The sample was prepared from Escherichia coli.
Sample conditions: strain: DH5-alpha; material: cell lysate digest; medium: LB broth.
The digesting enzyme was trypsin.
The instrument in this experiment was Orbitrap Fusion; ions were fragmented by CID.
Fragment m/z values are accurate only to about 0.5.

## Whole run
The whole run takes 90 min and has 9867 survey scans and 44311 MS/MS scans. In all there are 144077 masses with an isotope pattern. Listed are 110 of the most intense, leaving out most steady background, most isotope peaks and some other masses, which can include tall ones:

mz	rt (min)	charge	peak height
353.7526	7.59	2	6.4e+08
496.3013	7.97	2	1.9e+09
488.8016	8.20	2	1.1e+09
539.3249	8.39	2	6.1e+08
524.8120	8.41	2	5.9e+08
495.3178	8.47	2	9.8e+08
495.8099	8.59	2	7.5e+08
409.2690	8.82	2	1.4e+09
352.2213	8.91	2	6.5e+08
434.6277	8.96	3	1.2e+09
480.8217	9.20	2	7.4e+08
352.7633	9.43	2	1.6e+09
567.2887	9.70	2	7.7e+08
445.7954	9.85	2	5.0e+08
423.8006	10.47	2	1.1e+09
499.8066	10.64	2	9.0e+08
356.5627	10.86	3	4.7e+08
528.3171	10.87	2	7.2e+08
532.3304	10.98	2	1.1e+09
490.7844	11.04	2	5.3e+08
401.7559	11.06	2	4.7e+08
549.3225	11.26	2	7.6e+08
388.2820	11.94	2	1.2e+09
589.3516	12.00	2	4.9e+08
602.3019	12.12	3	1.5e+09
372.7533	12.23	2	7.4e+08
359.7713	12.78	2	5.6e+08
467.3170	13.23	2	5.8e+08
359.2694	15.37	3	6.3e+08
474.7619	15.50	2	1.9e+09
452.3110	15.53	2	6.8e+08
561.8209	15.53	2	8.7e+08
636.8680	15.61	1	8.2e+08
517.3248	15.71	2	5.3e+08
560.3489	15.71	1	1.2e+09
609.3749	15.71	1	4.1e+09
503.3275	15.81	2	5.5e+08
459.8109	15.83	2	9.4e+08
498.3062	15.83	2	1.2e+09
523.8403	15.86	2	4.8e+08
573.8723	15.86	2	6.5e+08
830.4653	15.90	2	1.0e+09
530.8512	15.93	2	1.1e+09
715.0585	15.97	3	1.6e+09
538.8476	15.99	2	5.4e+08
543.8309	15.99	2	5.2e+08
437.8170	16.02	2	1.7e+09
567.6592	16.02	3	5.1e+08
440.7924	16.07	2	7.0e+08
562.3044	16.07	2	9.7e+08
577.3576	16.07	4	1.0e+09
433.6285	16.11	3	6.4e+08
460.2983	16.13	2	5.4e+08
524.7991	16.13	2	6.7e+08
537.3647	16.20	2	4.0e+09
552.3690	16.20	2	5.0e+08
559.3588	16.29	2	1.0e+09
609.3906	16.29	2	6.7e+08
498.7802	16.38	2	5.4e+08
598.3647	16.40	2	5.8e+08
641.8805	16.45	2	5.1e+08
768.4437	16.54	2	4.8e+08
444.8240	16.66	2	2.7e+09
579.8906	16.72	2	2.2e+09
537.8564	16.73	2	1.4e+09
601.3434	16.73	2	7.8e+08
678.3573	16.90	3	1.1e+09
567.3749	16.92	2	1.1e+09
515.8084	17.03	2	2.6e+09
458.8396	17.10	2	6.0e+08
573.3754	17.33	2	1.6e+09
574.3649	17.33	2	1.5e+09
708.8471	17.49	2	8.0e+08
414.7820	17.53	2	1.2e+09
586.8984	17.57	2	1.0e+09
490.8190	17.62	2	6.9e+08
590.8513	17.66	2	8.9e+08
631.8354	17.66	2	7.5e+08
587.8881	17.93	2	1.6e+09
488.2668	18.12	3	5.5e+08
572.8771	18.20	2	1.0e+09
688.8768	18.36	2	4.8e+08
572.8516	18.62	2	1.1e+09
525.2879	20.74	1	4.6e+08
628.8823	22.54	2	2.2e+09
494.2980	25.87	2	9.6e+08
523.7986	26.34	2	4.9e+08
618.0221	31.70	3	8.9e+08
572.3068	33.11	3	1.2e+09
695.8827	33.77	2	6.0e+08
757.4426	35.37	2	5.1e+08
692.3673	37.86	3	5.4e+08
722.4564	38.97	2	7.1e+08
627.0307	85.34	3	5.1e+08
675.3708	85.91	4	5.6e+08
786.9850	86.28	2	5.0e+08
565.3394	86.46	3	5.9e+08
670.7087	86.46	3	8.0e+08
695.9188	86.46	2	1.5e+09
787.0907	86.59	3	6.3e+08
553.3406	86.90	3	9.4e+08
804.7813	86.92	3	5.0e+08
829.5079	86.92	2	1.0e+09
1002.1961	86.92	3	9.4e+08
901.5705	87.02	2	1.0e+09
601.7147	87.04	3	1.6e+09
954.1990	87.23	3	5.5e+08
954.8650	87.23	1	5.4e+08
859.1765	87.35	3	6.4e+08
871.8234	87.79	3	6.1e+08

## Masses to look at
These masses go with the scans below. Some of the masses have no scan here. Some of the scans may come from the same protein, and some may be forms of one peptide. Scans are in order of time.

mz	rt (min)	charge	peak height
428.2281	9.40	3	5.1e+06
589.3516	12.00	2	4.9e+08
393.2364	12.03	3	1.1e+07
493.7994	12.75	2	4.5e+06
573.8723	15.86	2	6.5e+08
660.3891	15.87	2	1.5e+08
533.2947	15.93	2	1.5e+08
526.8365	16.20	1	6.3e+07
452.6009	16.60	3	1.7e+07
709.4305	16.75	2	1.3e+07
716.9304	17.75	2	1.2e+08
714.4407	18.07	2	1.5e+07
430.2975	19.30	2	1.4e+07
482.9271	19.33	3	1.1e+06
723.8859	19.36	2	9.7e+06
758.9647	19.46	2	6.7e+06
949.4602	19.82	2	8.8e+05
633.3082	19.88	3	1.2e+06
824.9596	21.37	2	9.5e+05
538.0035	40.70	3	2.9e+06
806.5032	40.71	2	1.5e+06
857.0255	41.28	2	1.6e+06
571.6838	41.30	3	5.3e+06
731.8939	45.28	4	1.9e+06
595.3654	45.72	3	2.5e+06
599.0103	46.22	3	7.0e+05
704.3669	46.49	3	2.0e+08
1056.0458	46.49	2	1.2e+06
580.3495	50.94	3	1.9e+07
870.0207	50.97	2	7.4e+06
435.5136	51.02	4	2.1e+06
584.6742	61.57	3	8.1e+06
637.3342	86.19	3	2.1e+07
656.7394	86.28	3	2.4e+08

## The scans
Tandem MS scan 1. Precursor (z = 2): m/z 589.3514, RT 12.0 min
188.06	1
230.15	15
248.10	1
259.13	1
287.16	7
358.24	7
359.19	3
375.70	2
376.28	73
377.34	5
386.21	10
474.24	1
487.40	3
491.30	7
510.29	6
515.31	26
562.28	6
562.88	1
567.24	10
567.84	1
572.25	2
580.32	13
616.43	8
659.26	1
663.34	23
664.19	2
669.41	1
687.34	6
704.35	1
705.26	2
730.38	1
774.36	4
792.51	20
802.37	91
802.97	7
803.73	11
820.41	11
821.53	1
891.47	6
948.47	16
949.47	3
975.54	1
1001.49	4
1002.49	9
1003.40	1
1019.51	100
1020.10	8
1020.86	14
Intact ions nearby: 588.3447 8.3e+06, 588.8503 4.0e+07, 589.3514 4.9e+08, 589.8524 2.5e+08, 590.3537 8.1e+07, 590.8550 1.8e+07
Identified fragments:
- a1, 259.13
- b1, 287.16
- y1, 376.28
- y1 isotope, 377.34
- b2, 386.21
- a3, 487.40
- y2, 491.30
- b3, 515.31
- y3, 562.28
- p-H2O++, 580.32
- b4, 616.43
- y4, 663.34
- y4 isotope, 664.19
- b5, 687.34
- y5, 792.51
- b6, 802.37
- y6, 891.47
Likeliest peptide: (tmt)-GVETADK(tmt)
P(correct): 0.99
Next best: none found

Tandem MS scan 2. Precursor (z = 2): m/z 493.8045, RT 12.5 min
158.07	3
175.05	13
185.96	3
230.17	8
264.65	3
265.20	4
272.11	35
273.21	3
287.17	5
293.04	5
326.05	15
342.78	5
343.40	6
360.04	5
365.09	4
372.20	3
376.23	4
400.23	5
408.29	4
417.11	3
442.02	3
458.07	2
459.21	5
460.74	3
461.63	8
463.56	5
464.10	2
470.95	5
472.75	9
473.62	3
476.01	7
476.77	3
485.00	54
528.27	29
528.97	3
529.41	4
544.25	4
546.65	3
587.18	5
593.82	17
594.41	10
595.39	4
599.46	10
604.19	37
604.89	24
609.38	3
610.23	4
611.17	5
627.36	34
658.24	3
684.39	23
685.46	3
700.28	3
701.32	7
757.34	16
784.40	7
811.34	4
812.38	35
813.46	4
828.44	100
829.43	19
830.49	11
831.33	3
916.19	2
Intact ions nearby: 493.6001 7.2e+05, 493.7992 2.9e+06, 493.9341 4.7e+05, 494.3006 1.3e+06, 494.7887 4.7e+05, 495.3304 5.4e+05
Identified fragments:
- y1-NH3, 158.07
- y1, 175.05
- b1, 287.17
- a2, 372.20
- b2, 400.23
- y4, 459.21
- p-H2O++, 485.00
- b3, 528.27
- y5, 587.18
- b4-H2O, 609.38
- b4-NH3, 610.23
- b4, 627.36
- b5, 684.39
- b5 isotope, 685.46
- y6, 700.28
- a6, 784.40
- b6, 812.38
- b6 isotope, 813.46
Likeliest peptide: (tmt)-GLQVGQR
P(correct): 0.99
Next best: none found

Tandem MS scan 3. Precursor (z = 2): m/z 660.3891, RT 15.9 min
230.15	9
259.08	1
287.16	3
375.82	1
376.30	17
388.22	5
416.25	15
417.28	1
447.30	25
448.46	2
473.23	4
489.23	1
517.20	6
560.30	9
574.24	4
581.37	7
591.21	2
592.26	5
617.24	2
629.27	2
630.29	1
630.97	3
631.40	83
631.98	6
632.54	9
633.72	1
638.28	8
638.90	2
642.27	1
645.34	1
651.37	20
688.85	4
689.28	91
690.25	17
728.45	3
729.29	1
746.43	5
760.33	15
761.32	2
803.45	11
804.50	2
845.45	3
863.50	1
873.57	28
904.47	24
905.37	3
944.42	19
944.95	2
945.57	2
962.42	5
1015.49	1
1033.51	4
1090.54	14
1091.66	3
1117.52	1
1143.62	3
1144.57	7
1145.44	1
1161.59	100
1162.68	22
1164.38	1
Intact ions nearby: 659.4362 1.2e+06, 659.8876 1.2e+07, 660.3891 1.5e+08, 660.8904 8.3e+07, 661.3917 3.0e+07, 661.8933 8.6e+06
Identified fragments:
- b1, 287.16
- y1, 376.30
- a2, 388.22
- b2, 416.25
- b2 isotope, 417.28
- y2, 447.30
- y2 isotope, 448.46
- b3, 517.20
- y3, 560.30
- b4, 574.24
- y4, 631.40
- p-H2O++, 651.37
- b5, 689.28
- b5 isotope, 690.25
- y5-H2O, 728.45
- y5-H2O isotope, 729.29
- y5, 746.43
- b6, 760.33
- b6 isotope, 761.32
- y6, 803.45
- y6 isotope, 804.50
- a7, 845.45
- b7, 873.57
- y7, 904.47
- y7 isotope, 905.37
- b8, 944.42
- y8, 1033.51
Likeliest peptide: (tmt)-GETGDAIAK(tmt)
P(correct): 0.99
Next best: none found

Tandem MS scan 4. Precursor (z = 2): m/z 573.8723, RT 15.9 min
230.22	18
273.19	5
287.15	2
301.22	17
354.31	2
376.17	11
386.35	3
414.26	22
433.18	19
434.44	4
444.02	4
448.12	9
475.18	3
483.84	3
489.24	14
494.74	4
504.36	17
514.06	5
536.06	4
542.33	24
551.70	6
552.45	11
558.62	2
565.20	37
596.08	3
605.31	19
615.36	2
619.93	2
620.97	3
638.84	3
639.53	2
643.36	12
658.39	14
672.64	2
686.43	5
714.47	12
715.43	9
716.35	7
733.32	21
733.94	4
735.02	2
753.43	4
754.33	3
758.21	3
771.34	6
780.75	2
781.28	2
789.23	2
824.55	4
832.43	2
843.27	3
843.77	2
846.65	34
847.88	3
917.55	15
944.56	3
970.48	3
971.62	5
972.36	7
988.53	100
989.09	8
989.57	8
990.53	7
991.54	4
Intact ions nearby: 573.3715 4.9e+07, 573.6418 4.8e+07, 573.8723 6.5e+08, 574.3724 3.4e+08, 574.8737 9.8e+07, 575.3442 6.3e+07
Identified fragments:
- a1, 273.19
- b1, 301.22
- y1, 376.17
- a2, 386.35
- b2, 414.26
- y2, 433.18
- y3, 504.36
- b3, 542.33
- p-H2O++, 565.20
- y4, 605.31
- b4, 643.36
- a5, 686.43
- b5, 714.47
- y5, 733.32
- b6-H2O, 753.43
- b6, 771.34
- y6, 846.65
Likeliest peptide: (tmt)-ALQTAGK(tmt)
P(correct): 0.99
Next best: none found

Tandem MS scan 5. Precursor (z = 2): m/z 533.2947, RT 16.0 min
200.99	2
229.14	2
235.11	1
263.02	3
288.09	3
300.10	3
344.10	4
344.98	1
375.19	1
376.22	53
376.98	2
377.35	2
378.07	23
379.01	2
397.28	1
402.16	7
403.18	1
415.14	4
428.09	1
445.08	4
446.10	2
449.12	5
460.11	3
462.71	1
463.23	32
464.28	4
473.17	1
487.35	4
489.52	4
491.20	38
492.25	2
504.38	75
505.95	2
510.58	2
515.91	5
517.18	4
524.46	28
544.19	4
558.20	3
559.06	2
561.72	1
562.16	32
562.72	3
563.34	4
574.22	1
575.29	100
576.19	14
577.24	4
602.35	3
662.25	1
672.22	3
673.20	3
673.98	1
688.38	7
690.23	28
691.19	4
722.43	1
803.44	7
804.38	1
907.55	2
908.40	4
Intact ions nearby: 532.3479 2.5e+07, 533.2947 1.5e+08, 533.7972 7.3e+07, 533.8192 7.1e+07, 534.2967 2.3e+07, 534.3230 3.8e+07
Identified fragments: nothing assigned
Likeliest peptide: unassigned

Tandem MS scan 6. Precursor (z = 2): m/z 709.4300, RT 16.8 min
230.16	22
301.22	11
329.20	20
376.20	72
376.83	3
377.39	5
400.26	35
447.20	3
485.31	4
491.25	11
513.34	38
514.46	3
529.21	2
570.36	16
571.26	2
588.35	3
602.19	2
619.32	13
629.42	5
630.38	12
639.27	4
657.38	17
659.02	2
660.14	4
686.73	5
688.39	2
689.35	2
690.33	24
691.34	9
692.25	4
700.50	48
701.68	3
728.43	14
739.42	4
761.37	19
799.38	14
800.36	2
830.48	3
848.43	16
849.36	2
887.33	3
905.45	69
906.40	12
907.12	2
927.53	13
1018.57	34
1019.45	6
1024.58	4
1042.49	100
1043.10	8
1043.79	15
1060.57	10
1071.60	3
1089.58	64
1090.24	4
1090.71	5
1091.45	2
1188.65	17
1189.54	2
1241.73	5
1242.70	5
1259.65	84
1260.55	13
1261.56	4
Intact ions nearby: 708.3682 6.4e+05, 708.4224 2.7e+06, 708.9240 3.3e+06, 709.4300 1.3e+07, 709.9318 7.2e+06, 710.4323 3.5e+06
Identified fragments:
- a1, 301.22
- b1, 329.20
- y1, 376.20
- b2, 400.26
- a3, 485.31
- y2, 491.25
- b3, 513.34
- b3 isotope, 514.46
- b4, 570.36
- b4 isotope, 571.26
- y3, 619.32
- a5, 629.42
- b5-H2O, 639.27
- b5, 657.38
- y4, 690.33
- y4 isotope, 691.34
- p-H2O++, 700.50
- b6, 728.43
- y5, 761.37
- b7, 799.38
- b7 isotope, 800.36
- y6-H2O, 830.48
- y6, 848.43
- y6 isotope, 849.36
- y7, 905.45
- y7 isotope, 906.40
- b8, 927.53
- y8, 1018.57
- y8 isotope, 1019.45
- b9-H2O, 1024.58
- b9, 1042.49
- y9-H2O, 1071.60
- y9, 1089.58
Likeliest peptide: (tmt)-VALGSAAQDK(tmt)
P(correct): 0.99
Next best: none found

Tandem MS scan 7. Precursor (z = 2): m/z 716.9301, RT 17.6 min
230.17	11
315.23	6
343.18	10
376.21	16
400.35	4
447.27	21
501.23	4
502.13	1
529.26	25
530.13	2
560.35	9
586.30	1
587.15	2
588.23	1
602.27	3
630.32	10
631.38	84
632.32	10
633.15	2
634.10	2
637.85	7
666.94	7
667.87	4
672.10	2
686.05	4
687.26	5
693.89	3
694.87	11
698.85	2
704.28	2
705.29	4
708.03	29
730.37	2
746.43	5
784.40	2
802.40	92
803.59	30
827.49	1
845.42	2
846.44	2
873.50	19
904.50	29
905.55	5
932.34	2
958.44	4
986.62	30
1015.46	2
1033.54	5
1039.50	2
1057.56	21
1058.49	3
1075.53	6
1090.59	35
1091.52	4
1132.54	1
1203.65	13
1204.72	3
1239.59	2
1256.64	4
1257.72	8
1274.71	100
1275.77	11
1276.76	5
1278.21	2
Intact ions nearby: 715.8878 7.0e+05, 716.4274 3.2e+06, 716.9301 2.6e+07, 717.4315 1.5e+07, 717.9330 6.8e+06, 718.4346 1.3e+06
Against scan 3, the neutral mass is about 113.08 Da heavier. The peaks in common include that scan's y1, y2, y3, y4, y5, y7 and y8. Shifted by that mass: that scan's b1 to 400.35 (b2 here), b2 to 529.26 (b3 here), b3 to 630.32 (b4 here), b4 to 687.26 (b5 here), b5 to 802.40 (b6 here).
Identified fragments:
- a1, 315.23
- b1, 343.18
- y1, 376.21
- b2, 400.35
- y2, 447.27
- a3, 501.23
- b3, 529.26
- b3 isotope, 530.13
- y3, 560.35
- a4, 602.27
- b4, 630.32
- y4, 631.38
- y4 isotope, 632.32
- b5, 687.26
- p-H2O++, 708.03
- y5, 746.43
- b6-H2O, 784.40
- b6, 802.40
- b7, 873.50
- y7, 904.50
- y7 isotope, 905.55
- a8, 958.44
- b8, 986.62
- y8-H2O, 1015.46
- y8, 1033.54
- b9-H2O, 1039.50
- b9, 1057.56
- b9 isotope, 1058.49
- y9, 1090.59
- y9 isotope, 1091.52
Likeliest peptide: (tmt)-LGETGDAIAK(tmt)
P(correct): 0.99
Next best: none found

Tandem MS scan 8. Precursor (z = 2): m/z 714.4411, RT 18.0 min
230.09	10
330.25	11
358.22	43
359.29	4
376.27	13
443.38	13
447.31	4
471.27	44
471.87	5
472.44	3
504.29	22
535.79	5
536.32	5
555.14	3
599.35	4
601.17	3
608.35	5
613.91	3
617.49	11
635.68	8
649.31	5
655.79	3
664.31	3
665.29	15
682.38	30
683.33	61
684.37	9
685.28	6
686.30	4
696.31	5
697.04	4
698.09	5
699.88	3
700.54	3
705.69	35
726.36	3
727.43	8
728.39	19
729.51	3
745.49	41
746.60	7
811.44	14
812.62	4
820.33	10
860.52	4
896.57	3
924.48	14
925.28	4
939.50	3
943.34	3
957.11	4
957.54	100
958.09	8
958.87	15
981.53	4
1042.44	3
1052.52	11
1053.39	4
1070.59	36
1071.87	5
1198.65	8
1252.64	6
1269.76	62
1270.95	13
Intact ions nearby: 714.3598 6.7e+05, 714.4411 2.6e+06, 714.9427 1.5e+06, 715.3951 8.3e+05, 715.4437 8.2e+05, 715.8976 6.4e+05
Identified fragments:
- a1, 330.25
- b1, 358.22
- y1, 376.27
- a2, 443.38
- y2, 447.31
- b2, 471.27
- y3, 504.29
- y8++, 535.79
- y4-H2O, 599.35
- y4, 617.49
- b4-H2O, 665.29
- b4, 683.33
- b4 isotope, 684.37
- p-H2O++, 705.69
- y5-H2O, 727.43
- y5-NH3, 728.39
- y5-NH3 isotope, 729.51
- y5, 745.49
- y5 isotope, 746.60
- b5, 811.44
- b5 isotope, 812.62
- y6, 860.52
- a6, 896.57
- b6, 924.48
- y7-H2O, 939.50
- y7, 957.54
- b7, 981.53
- b8, 1052.52
- b8 isotope, 1053.39
- y8, 1070.59
Likeliest peptide: (tmt)-QLPDQIGAK(tmt)
P(correct): 0.99
Next best: none found

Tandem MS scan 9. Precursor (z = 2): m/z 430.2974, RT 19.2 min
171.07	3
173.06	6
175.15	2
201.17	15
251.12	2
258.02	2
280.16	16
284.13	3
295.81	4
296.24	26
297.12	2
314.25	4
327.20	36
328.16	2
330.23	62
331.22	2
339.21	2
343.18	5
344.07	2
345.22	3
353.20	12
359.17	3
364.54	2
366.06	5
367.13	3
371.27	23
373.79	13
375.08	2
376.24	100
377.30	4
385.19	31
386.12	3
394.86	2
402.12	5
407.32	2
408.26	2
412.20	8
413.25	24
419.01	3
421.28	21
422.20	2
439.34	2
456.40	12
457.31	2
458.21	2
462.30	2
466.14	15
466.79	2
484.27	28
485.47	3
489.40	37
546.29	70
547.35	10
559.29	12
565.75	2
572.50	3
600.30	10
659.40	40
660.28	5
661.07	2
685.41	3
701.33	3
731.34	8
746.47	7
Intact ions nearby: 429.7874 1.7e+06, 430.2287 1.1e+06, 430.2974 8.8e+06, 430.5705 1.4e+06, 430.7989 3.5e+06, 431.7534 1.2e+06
Identified fragments: nothing assigned
Likeliest peptide: none found

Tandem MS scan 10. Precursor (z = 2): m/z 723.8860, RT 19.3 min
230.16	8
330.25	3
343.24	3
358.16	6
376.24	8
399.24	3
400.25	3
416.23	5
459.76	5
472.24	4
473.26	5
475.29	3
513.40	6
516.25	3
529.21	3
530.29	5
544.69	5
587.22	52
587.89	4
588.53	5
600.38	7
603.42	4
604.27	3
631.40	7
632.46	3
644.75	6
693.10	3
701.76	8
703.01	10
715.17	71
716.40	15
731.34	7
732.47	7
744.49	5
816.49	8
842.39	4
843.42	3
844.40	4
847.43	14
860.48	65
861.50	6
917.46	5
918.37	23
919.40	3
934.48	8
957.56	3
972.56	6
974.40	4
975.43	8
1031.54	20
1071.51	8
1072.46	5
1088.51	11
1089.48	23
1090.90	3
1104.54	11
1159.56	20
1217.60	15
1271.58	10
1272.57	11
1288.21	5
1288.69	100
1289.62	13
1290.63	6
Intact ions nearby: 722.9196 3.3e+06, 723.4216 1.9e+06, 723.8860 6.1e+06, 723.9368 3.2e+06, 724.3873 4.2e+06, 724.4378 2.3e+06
Identified fragments:
- a1, 330.25
- b1, 358.16
- y4-NH3, 399.24
- y4, 416.23
- b2, 472.24
- b3, 587.22
- y6, 600.38
- p-H2O++, 715.17
- y7, 731.34
- y8-H2O, 842.39
- b5, 847.43
- y8, 860.48
- y8 isotope, 861.50
- b6, 918.37
- b6 isotope, 919.40
- y9-H2O, 957.56
- y9, 975.43
- b7, 1031.54
- b8-NH3 or y10-H2O, 1071.51
- b8, 1088.51
- y10, 1089.48
- b9, 1159.56
- b10, 1272.57
Likeliest peptide: (tmt)-QNDEMALGALR
P(correct): 0.99
Next best: none found

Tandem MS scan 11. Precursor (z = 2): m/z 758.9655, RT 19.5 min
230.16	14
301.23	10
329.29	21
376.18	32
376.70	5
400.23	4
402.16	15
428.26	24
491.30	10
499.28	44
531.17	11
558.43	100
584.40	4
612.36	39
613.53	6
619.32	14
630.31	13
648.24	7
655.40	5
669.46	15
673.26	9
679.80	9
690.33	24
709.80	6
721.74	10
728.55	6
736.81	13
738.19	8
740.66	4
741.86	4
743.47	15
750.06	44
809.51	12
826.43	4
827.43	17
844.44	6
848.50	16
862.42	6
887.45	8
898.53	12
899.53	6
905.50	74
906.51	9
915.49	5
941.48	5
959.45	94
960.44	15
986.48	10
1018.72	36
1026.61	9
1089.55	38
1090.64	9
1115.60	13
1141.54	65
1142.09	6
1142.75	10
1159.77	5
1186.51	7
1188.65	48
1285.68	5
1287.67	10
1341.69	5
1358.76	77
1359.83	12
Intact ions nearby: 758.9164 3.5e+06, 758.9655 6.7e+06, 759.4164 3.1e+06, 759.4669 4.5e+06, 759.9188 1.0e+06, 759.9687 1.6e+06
Against scan 6, this peptide measures about 99.07 Da heavier. The peaks in common include that scan's y1, y2, y3, y4, y6, y7, y8 and y9. Shifted by that mass: scan 6's b2 to 499.28 (b3 here), b3 to 612.36 (b4 here), b4 to 669.46 (b5 here), b6 to 827.43 (b7 here), b7 to 898.53 (b8 here).
Identified fragments:
- a1, 301.23
- b1, 329.29
- y1, 376.18
- a2, 400.23
- b2, 428.26
- y2, 491.30
- b3, 499.28
- a4, 584.40
- b4, 612.36
- b4 isotope, 613.53
- y3, 619.32
- b5, 669.46
- y4-NH3, 673.26
- y4, 690.33
- y5-H2O, 743.47
- p-H2O++, 750.06
- b7-H2O, 809.51
- b7, 827.43
- y6, 848.50
- y7-H2O, 887.45
- b8, 898.53
- b8 isotope, 899.53
- y7, 905.50
- y7 isotope, 906.51
- y8, 1018.72
- b9, 1026.61
- y9, 1089.55
- y9 isotope, 1090.64
- b10, 1141.54
- y10, 1188.65
Likeliest peptide: (tmt)-VVALGSAAQDK(tmt)
P(correct): 0.99
Next best: none found

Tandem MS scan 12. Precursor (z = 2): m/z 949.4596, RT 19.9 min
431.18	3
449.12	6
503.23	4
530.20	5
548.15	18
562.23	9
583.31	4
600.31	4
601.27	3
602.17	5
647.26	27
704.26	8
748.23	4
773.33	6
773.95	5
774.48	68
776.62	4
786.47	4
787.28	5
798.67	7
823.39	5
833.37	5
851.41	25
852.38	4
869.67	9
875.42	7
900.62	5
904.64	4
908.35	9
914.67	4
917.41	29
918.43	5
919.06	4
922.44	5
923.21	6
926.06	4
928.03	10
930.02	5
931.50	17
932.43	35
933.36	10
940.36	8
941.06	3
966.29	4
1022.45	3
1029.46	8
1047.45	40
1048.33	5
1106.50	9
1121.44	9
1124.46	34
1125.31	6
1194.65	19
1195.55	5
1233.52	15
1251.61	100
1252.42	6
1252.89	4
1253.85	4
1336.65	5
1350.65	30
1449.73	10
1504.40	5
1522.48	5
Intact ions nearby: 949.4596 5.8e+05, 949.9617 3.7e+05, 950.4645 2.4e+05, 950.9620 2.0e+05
Identified fragments:
- b4-H2O, 431.18
- b4, 449.12
- b5-H2O, 530.20
- b5, 548.15
- y3, 562.23
- b6, 647.26
- b7, 704.26
- y5, 774.48
- a8, 823.39
- b8-H2O, 833.37
- b8, 851.41
- b8 isotope, 852.38
- y6, 875.42
- y7, 932.43
- y7 isotope, 933.36
- b9, 966.29
- y8-H2O, 1029.46
- y8, 1047.45
- y8 isotope, 1048.33
- b11-H2O, 1106.50
- b11, 1124.46
- b11 isotope, 1125.31
- y9, 1194.65
- y9 isotope, 1195.55
- y10-H2O, 1233.52
- y10, 1251.61
- y10 isotope, 1252.42
- b13, 1336.65
- y11, 1350.65
- y12, 1449.73
- b15, 1522.48
Likeliest peptide: SDVM(ox)VVGFDGTPDGEK(tmt)
P(correct): 0.99
Next best: none found

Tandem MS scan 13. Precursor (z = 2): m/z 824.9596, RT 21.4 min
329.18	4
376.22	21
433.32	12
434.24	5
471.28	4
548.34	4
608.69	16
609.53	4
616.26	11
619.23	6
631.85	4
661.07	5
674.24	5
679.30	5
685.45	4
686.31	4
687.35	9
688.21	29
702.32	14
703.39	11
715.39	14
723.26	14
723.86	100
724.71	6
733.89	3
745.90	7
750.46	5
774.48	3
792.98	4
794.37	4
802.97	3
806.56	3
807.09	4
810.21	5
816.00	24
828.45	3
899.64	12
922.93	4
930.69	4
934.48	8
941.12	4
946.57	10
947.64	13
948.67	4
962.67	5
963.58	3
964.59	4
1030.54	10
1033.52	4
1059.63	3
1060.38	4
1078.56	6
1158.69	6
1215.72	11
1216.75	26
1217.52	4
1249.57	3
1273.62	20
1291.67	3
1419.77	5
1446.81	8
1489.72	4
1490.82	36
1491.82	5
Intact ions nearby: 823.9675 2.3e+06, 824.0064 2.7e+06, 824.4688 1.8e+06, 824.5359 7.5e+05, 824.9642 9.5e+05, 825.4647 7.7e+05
Identified fragments:
- y1, 376.22
- b3, 616.26
- y4, 619.23
- a4, 687.35
- b4, 715.39
- y5, 750.46
- p-H2O++, 816.00
- b5, 828.45
- b6, 899.64
- y7, 934.48
- b7, 1030.54
- y8, 1033.52
- a8, 1059.63
- b9, 1158.69
- b10, 1273.62
Likeliest peptide: (tmt)-EQEVLAMGADK(tmt)
P(correct): 0.99
Next best: none found

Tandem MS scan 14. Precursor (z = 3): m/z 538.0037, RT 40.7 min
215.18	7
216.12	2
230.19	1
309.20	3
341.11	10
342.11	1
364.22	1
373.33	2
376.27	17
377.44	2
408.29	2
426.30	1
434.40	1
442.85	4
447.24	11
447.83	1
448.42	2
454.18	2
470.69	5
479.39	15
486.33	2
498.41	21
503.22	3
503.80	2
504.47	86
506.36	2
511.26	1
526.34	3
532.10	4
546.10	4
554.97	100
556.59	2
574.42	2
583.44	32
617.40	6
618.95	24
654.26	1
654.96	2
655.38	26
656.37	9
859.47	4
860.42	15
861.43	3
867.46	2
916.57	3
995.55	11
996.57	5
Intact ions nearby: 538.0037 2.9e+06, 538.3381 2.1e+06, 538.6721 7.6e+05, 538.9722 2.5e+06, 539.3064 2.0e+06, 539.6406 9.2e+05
Relative to scan 8, this peptide measures about 184.12 Da heavier. Recurring here: scan 8's y1, y2, y3, y4 and y6. Shifted by that mass: scan 8's b2 to 655.38 (b4 here), b4 to 867.46 (b6 here), b5 to 995.55 (b7 here).
Identified fragments:
- y4++, 309.20
- y1, 376.27
- y1 isotope, 377.44
- y2, 447.24
- y7++, 479.39
- y3-H2O, 486.33
- b7++, 498.41
- y3, 504.47
- p-H2O+++, 532.10
- b8++, 554.97
- b9++, 583.44
- y4, 617.40
- b10++, 618.95
- b4, 655.38
- b4 isotope, 656.37
- y6, 860.42
- y6 isotope, 861.43
- b6, 867.46
- b7, 995.55
- b7 isotope, 996.57
Likeliest peptide: (tmt)-IAQLPDQIGAK(tmt)
P(correct): 0.99
Next best: none found

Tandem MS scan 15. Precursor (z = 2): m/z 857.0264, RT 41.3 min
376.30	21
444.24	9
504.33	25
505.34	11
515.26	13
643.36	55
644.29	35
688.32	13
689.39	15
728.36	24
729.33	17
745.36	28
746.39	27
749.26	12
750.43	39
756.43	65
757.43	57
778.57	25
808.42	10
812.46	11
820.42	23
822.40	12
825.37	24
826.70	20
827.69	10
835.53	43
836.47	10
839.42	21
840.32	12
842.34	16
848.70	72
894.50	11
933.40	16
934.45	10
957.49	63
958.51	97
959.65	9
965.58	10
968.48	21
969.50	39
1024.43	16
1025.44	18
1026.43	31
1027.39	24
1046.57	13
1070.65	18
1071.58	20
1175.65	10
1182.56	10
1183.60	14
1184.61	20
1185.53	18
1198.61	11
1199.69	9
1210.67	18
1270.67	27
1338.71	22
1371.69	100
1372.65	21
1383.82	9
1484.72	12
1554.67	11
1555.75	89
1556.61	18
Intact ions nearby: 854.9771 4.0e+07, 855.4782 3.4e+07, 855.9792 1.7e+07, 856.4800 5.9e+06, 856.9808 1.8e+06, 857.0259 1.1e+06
Compared with scan 14, the neutral mass is about 101.05 Da heavier. Shared peaks include scan 14's y1 and y3. Moved by the same mass: scan 14's b4 to 756.43 (b5 here), b6 to 968.48 (b7 here).
Identified fragments:
- y1, 376.30
- b2, 444.24
- y3, 504.33
- y3 isotope, 505.34
- b3, 515.26
- b4, 643.36
- y5-NH3 or a5, 728.36
- y5, 745.36
- b5, 756.43
- b6-H2O, 835.53
- y7, 957.49
- b7, 968.48
- y8, 1070.65
- y9, 1198.61
- y9 isotope, 1199.69
Likeliest peptide: (tmt)-TIAQLPDQIGAK(tmt)
P(correct): 0.99
Next best: none found

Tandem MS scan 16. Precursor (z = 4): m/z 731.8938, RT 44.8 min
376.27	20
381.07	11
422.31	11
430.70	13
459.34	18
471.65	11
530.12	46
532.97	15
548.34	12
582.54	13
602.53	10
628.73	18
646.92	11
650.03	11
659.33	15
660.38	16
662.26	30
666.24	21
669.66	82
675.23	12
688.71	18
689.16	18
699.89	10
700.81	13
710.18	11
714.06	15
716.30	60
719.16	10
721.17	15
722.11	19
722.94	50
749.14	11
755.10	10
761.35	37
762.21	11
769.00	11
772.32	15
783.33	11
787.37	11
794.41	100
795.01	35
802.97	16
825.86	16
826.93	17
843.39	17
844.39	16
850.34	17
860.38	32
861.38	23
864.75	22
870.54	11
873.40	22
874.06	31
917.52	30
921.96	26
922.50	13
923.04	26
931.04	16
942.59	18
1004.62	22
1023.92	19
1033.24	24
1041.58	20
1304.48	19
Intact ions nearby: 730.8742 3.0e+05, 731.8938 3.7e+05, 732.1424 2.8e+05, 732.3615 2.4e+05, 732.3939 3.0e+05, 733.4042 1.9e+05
Identified fragments:
- y1, 376.27
- y11+++, 530.12
- y3, 548.34
- b11-H2O++ or y8++, 660.38
- y4 or b4, 662.26
- b11++, 669.66
- y5 or b5, 761.35
- y11++, 794.41
- b6, 860.38
- y13++, 873.40
- b7, 917.52
- y14++, 931.04
- y15++, 1004.62
- y16++, 1033.24
Likeliest peptide: (tmt)-SDVMVVGFDGTPDGEK(tmt)AVNDGK(tmt)
P(correct): 0.99
Next best: none found

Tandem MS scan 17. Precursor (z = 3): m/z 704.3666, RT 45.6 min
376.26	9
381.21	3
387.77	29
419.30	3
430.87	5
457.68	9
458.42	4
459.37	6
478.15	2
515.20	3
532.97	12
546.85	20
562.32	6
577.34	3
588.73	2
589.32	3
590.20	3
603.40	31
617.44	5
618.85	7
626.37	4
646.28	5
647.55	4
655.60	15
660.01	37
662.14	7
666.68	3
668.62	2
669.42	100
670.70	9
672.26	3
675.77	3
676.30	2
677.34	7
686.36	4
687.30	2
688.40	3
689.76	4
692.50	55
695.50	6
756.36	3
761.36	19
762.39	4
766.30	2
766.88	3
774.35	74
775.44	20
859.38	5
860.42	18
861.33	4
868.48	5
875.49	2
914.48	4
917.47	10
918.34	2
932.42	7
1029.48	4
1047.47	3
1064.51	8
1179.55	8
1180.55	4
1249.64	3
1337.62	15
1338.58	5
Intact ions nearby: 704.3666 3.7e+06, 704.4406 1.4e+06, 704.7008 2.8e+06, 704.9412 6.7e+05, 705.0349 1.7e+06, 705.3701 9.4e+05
Against scan 12, the neutral mass is about 213.17 Da heavier. The peaks in common include scan 12's y3, y5, y6, y7 and y8. Moved by the same mass: that scan's b5 to 761.36, b6 to 860.42, b7 to 917.47, b8 to 1064.51, b9 to 1179.55.
Identified fragments:
- y1, 376.26
- y5++, 387.77
- b8++, 532.97
- y3, 562.32
- b10++, 618.85
- y10++, 626.37
- b11++, 669.42
- y11++, 675.77
- y4, 677.34
- y5-H2O, 756.36
- b5, 761.36
- b5 isotope, 762.39
- y5, 774.35
- b15-H2O++, 859.38
- b6, 860.42
- b6 isotope, 861.33
- b15++, 868.48
- y6, 875.49
- y7-H2O, 914.48
- b7, 917.47
- b7 isotope, 918.34
- y7, 932.42
- y8-H2O, 1029.48
- y8, 1047.47
- b8, 1064.51
- b9, 1179.55
- b9 isotope, 1180.55
- b11, 1337.62
- b11 isotope, 1338.58
Likeliest peptide: (tmt)-SDVMVVGFDGTPDGEK(tmt)
P(correct): 0.99
Next best: none found

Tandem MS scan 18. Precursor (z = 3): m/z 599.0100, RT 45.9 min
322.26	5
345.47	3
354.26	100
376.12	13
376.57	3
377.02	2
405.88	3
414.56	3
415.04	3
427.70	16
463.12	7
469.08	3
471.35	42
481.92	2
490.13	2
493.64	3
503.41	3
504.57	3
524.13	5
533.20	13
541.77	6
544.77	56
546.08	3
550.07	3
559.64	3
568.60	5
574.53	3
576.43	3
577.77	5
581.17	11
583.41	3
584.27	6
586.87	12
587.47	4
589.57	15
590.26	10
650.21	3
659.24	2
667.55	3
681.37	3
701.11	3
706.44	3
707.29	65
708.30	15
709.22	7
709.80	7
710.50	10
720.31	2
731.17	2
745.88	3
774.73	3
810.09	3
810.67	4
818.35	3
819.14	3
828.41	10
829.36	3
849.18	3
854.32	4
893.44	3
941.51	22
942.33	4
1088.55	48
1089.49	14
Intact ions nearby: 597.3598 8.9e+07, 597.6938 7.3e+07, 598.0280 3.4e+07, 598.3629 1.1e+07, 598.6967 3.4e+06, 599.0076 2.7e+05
Identified fragments:
- y4++, 354.26
- y1, 376.12
- y5++, 427.70
- b7++, 471.35
- b8++, 544.77
- y8-H2O++, 590.26
- b5-H2O, 681.37
- y4, 707.29
- y4 isotope, 708.30
- b11++, 710.50
- b6, 828.41
- b6 isotope, 829.36
- y5, 854.32
- b7, 941.51
- b7 isotope, 942.33
- b8, 1088.55
- b8 isotope, 1089.49
Likeliest peptide: (tmt)-VAPTTELFPM(ox)SK(tmt)
P(correct): 0.99
Next best: none found

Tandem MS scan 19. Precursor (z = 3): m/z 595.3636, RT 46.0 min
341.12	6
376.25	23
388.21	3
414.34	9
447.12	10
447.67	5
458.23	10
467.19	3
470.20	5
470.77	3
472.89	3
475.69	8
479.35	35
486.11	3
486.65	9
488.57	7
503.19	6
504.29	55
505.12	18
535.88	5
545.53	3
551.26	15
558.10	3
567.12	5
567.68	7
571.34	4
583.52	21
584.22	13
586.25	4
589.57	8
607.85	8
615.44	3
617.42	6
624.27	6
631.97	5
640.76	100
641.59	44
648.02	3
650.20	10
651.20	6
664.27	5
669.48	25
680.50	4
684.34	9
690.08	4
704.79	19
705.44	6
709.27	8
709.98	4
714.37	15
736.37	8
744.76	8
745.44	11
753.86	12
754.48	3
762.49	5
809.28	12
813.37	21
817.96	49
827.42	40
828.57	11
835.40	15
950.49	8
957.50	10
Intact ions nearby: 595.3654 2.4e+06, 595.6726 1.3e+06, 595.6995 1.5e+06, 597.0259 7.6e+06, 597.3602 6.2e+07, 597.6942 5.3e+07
Against scan 15, this peptide measures about 71.03 Da heavier. Shared peaks include that scan's y1, y3, y5 and y7. Moved by the same mass: scan 15's b3 to 586.25 (b4 here), b4 to 714.37 (b5 here), b5 to 827.42 (b6 here).
Identified fragments:
- y1, 376.25
- b6++, 414.34
- y2, 447.12
- y7++, 479.35
- y3, 504.29
- y3 isotope, 505.12
- y8++, 535.88
- b9++, 584.22
- b4, 586.25
- y4, 617.42
- b10++, 640.76
- b11++, 669.48
- b12++, 704.79
- b5, 714.37
- y5, 745.44
- b6, 827.42
- b6 isotope, 828.57
- y7, 957.50
Likeliest peptide: (tmt)-ATIAQLPDQIGAK(tmt)
P(correct): 0.99
Next best: none found

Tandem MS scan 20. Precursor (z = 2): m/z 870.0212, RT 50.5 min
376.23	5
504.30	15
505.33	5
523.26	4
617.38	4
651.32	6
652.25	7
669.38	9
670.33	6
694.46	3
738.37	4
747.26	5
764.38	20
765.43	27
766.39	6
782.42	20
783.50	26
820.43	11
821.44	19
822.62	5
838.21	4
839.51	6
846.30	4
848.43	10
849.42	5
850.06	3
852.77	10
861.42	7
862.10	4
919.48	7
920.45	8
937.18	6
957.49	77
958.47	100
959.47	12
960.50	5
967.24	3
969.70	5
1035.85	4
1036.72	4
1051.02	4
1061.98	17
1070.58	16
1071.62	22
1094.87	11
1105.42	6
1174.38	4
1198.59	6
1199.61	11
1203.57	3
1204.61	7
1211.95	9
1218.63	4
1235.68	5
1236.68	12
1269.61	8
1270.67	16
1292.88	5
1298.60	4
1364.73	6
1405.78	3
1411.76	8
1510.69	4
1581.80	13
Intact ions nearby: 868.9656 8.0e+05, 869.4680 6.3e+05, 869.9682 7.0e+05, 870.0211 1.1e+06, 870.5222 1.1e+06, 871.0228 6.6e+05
Against scan 15, this peptide measures about 25.99 Da heavier. The peaks in common include that scan's y1, y3, y7, y8 and y9. Moved by the same mass: scan 15's b4 to 669.38 (b7 here), b5 to 782.42 (b8 here).
Identified fragments:
- y1, 376.23
- y3, 504.30
- y3 isotope, 505.33
- b6-H2O, 523.26
- y4, 617.38
- b7-H2O, 651.32
- b7-NH3, 652.25
- b7, 669.38
- b8-H2O, 764.38
- b8-NH3, 765.43
- b8-NH3 isotope, 766.39
- b8, 782.42
- y7, 957.49
- y8, 1070.58
- y9, 1198.59
- b12-NH3, 1218.63
- b12, 1235.68
- y10, 1269.61
- y11-H2O, 1364.73
Likeliest peptide: LAATIAQLPDQIGAK(tmt)
P(correct): 0.99
Next best: none found

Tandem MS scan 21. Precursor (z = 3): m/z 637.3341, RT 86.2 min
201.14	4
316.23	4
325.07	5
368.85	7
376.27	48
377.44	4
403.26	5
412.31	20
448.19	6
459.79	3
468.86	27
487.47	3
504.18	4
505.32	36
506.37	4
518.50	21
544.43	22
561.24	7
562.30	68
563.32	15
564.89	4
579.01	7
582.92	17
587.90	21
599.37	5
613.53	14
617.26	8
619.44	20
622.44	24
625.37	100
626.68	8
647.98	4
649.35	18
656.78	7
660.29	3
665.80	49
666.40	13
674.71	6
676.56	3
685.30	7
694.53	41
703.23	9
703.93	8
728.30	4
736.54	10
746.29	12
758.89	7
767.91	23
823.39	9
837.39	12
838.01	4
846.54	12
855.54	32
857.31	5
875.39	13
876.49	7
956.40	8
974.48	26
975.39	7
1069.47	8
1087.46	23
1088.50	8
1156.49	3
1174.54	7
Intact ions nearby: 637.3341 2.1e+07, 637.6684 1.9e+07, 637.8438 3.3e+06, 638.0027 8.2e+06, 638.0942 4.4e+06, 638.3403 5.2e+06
Identified fragments:
- b2, 201.14
- y5++, 368.85
- y1, 376.27
- y1 isotope, 377.44
- b4, 403.26
- y6++, 412.31
- y7++, 468.86
- b5, 504.18
- y2, 505.32
- y2 isotope, 506.37
- y8++, 518.50
- b10++, 544.43
- y3, 562.30
- y3 isotope, 563.32
- y9++, 582.92
- b11++, 587.90
- b6-H2O, 599.37
- b6, 617.26
- b12-H2O++, 622.44
- y4, 649.35
- b13-H2O++, 665.80
- b14-H2O++, 694.53
- b14++, 703.23
- b7-H2O, 728.30
- y5, 736.54
- b7, 746.29
- b15-H2O++, 758.89
- b15++, 767.91
- y6, 823.39
- y14-H2O++, 846.54
- y14++, 855.54
- b8, 875.39
- b8 isotope, 876.49
- b9-H2O, 956.40
- b9, 974.48
- b9 isotope, 975.39
- b10, 1087.46
- b10 isotope, 1088.50
- b11, 1174.54
Likeliest peptide: SLSDTLEEVLSSSGEK(tmt)
P(correct): 0.99
Next best: none found

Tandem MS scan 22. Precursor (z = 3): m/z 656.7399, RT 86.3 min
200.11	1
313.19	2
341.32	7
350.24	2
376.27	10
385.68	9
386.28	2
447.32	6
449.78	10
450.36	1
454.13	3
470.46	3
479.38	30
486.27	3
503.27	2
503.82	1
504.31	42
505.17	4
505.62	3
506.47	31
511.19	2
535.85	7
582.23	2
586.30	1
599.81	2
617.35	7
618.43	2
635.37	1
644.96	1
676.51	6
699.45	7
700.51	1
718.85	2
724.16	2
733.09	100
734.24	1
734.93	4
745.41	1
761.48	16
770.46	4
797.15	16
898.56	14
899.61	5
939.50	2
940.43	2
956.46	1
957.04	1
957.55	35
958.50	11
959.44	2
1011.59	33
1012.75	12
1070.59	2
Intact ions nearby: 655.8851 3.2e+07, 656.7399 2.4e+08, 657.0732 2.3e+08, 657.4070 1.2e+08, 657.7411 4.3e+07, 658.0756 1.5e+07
Compared with scan 20, the neutral mass is about 229.17 Da heavier. The peaks in common include that scan's y1, y3, y4, y7 and y8. Shifted by that mass: scan 20's b7 to 898.56, b8 to 1011.59.
Identified fragments:
- b5++, 350.24
- y1, 376.27
- b6++, 385.68
- y2, 447.32
- b7++, 449.78
- y7-H2O++, 470.46
- y7++, 479.38
- y3-H2O, 486.27
- y3, 504.31
- y3 isotope, 505.17
- b8++, 506.47
- y8++, 535.85
- y9++, 599.81
- y4, 617.35
- y4 isotope, 618.43
- b11++, 676.51
- b5, 699.45
- b5 isotope, 700.51
- b12++, 733.09
- b13++, 761.48
- b6, 770.46
- b14++, 797.15
- b7, 898.56
- b7 isotope, 899.61
- y7-H2O, 939.50
- y7-H2O isotope, 940.43
- y7, 957.55
- y7 isotope, 958.50
- b8, 1011.59
- b8 isotope, 1012.75
- y8, 1070.59
Likeliest peptide: (tmt)-LAATIAQLPDQIGAK(tmt)
P(correct): 0.99
Next best: none found

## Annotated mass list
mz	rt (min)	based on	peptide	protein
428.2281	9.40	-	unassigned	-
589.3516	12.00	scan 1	(tmt)-GVETADK(tmt)	rbsB
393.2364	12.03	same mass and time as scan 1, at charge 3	(tmt)-GVETADK(tmt)	rbsB
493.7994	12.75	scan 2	(tmt)-GLQVGQR	ahr
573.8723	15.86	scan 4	(tmt)-ALQTAGK(tmt)	rbsB
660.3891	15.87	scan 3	(tmt)-GETGDAIAK(tmt)	yqjD
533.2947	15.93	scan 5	unassigned	-
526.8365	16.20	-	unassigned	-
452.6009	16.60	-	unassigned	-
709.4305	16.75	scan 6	(tmt)-VALGSAAQDK(tmt)	ahr
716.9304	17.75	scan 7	(tmt)-LGETGDAIAK(tmt)	yqjD
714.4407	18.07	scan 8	(tmt)-QLPDQIGAK(tmt)	rbsB
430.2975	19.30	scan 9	unassigned	-
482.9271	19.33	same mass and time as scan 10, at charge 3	(tmt)-QNDEMALGALR	rbsB
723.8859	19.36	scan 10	(tmt)-QNDEMALGALR	rbsB
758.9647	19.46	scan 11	(tmt)-VVALGSAAQDK(tmt)	ahr
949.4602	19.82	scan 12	SDVM(ox)VVGFDGTPDGEK(tmt)	rbsB
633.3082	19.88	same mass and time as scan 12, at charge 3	SDVM(ox)VVGFDGTPDGEK(tmt)	rbsB
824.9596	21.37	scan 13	(tmt)-EQEVLAMGADK(tmt)	ahr
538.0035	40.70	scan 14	(tmt)-IAQLPDQIGAK(tmt)	rbsB
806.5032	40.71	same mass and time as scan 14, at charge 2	(tmt)-IAQLPDQIGAK(tmt)	rbsB
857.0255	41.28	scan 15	(tmt)-TIAQLPDQIGAK(tmt)	rbsB
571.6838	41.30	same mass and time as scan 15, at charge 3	(tmt)-TIAQLPDQIGAK(tmt)	rbsB
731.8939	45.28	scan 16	(tmt)-SDVMVVGFDGTPDGEK(tmt)AVNDGK(tmt)	rbsB
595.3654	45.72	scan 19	(tmt)-ATIAQLPDQIGAK(tmt)	rbsB
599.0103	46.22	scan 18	(tmt)-VAPTTELFPM(ox)SK(tmt)	ahr
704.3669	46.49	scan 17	(tmt)-SDVMVVGFDGTPDGEK(tmt)	rbsB
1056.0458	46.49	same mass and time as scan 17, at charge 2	(tmt)-SDVMVVGFDGTPDGEK(tmt)	rbsB
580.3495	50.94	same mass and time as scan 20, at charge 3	LAATIAQLPDQIGAK(tmt)	rbsB
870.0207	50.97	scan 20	LAATIAQLPDQIGAK(tmt)	rbsB
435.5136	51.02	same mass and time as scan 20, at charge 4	LAATIAQLPDQIGAK(tmt)	rbsB
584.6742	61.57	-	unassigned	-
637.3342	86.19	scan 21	SLSDTLEEVLSSSGEK(tmt)	yqjD
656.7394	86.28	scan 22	(tmt)-LAATIAQLPDQIGAK(tmt)	rbsB

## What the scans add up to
- Scans 1, 4, 8, 10, 12, 14, 15, 16, 17, 19, 20 and 22: 10 peptides of Ribose import binding protein RbsB (rbsB, P02925). These scans cover residues 214-275 of its 296 residues.
- Scans 2, 6, 11, 13 and 18: 5 peptides of Aldehyde reductase Ahr (ahr, P27250). These scans cover residues 69-86, 205-215 and 305-316 of its 339 residues.
- Scans 3, 7 and 21: 3 peptides of Uncharacterized protein YqjD (yqjD, P64583). These scans cover residues 16-31 and 54-63 of its 101 residues.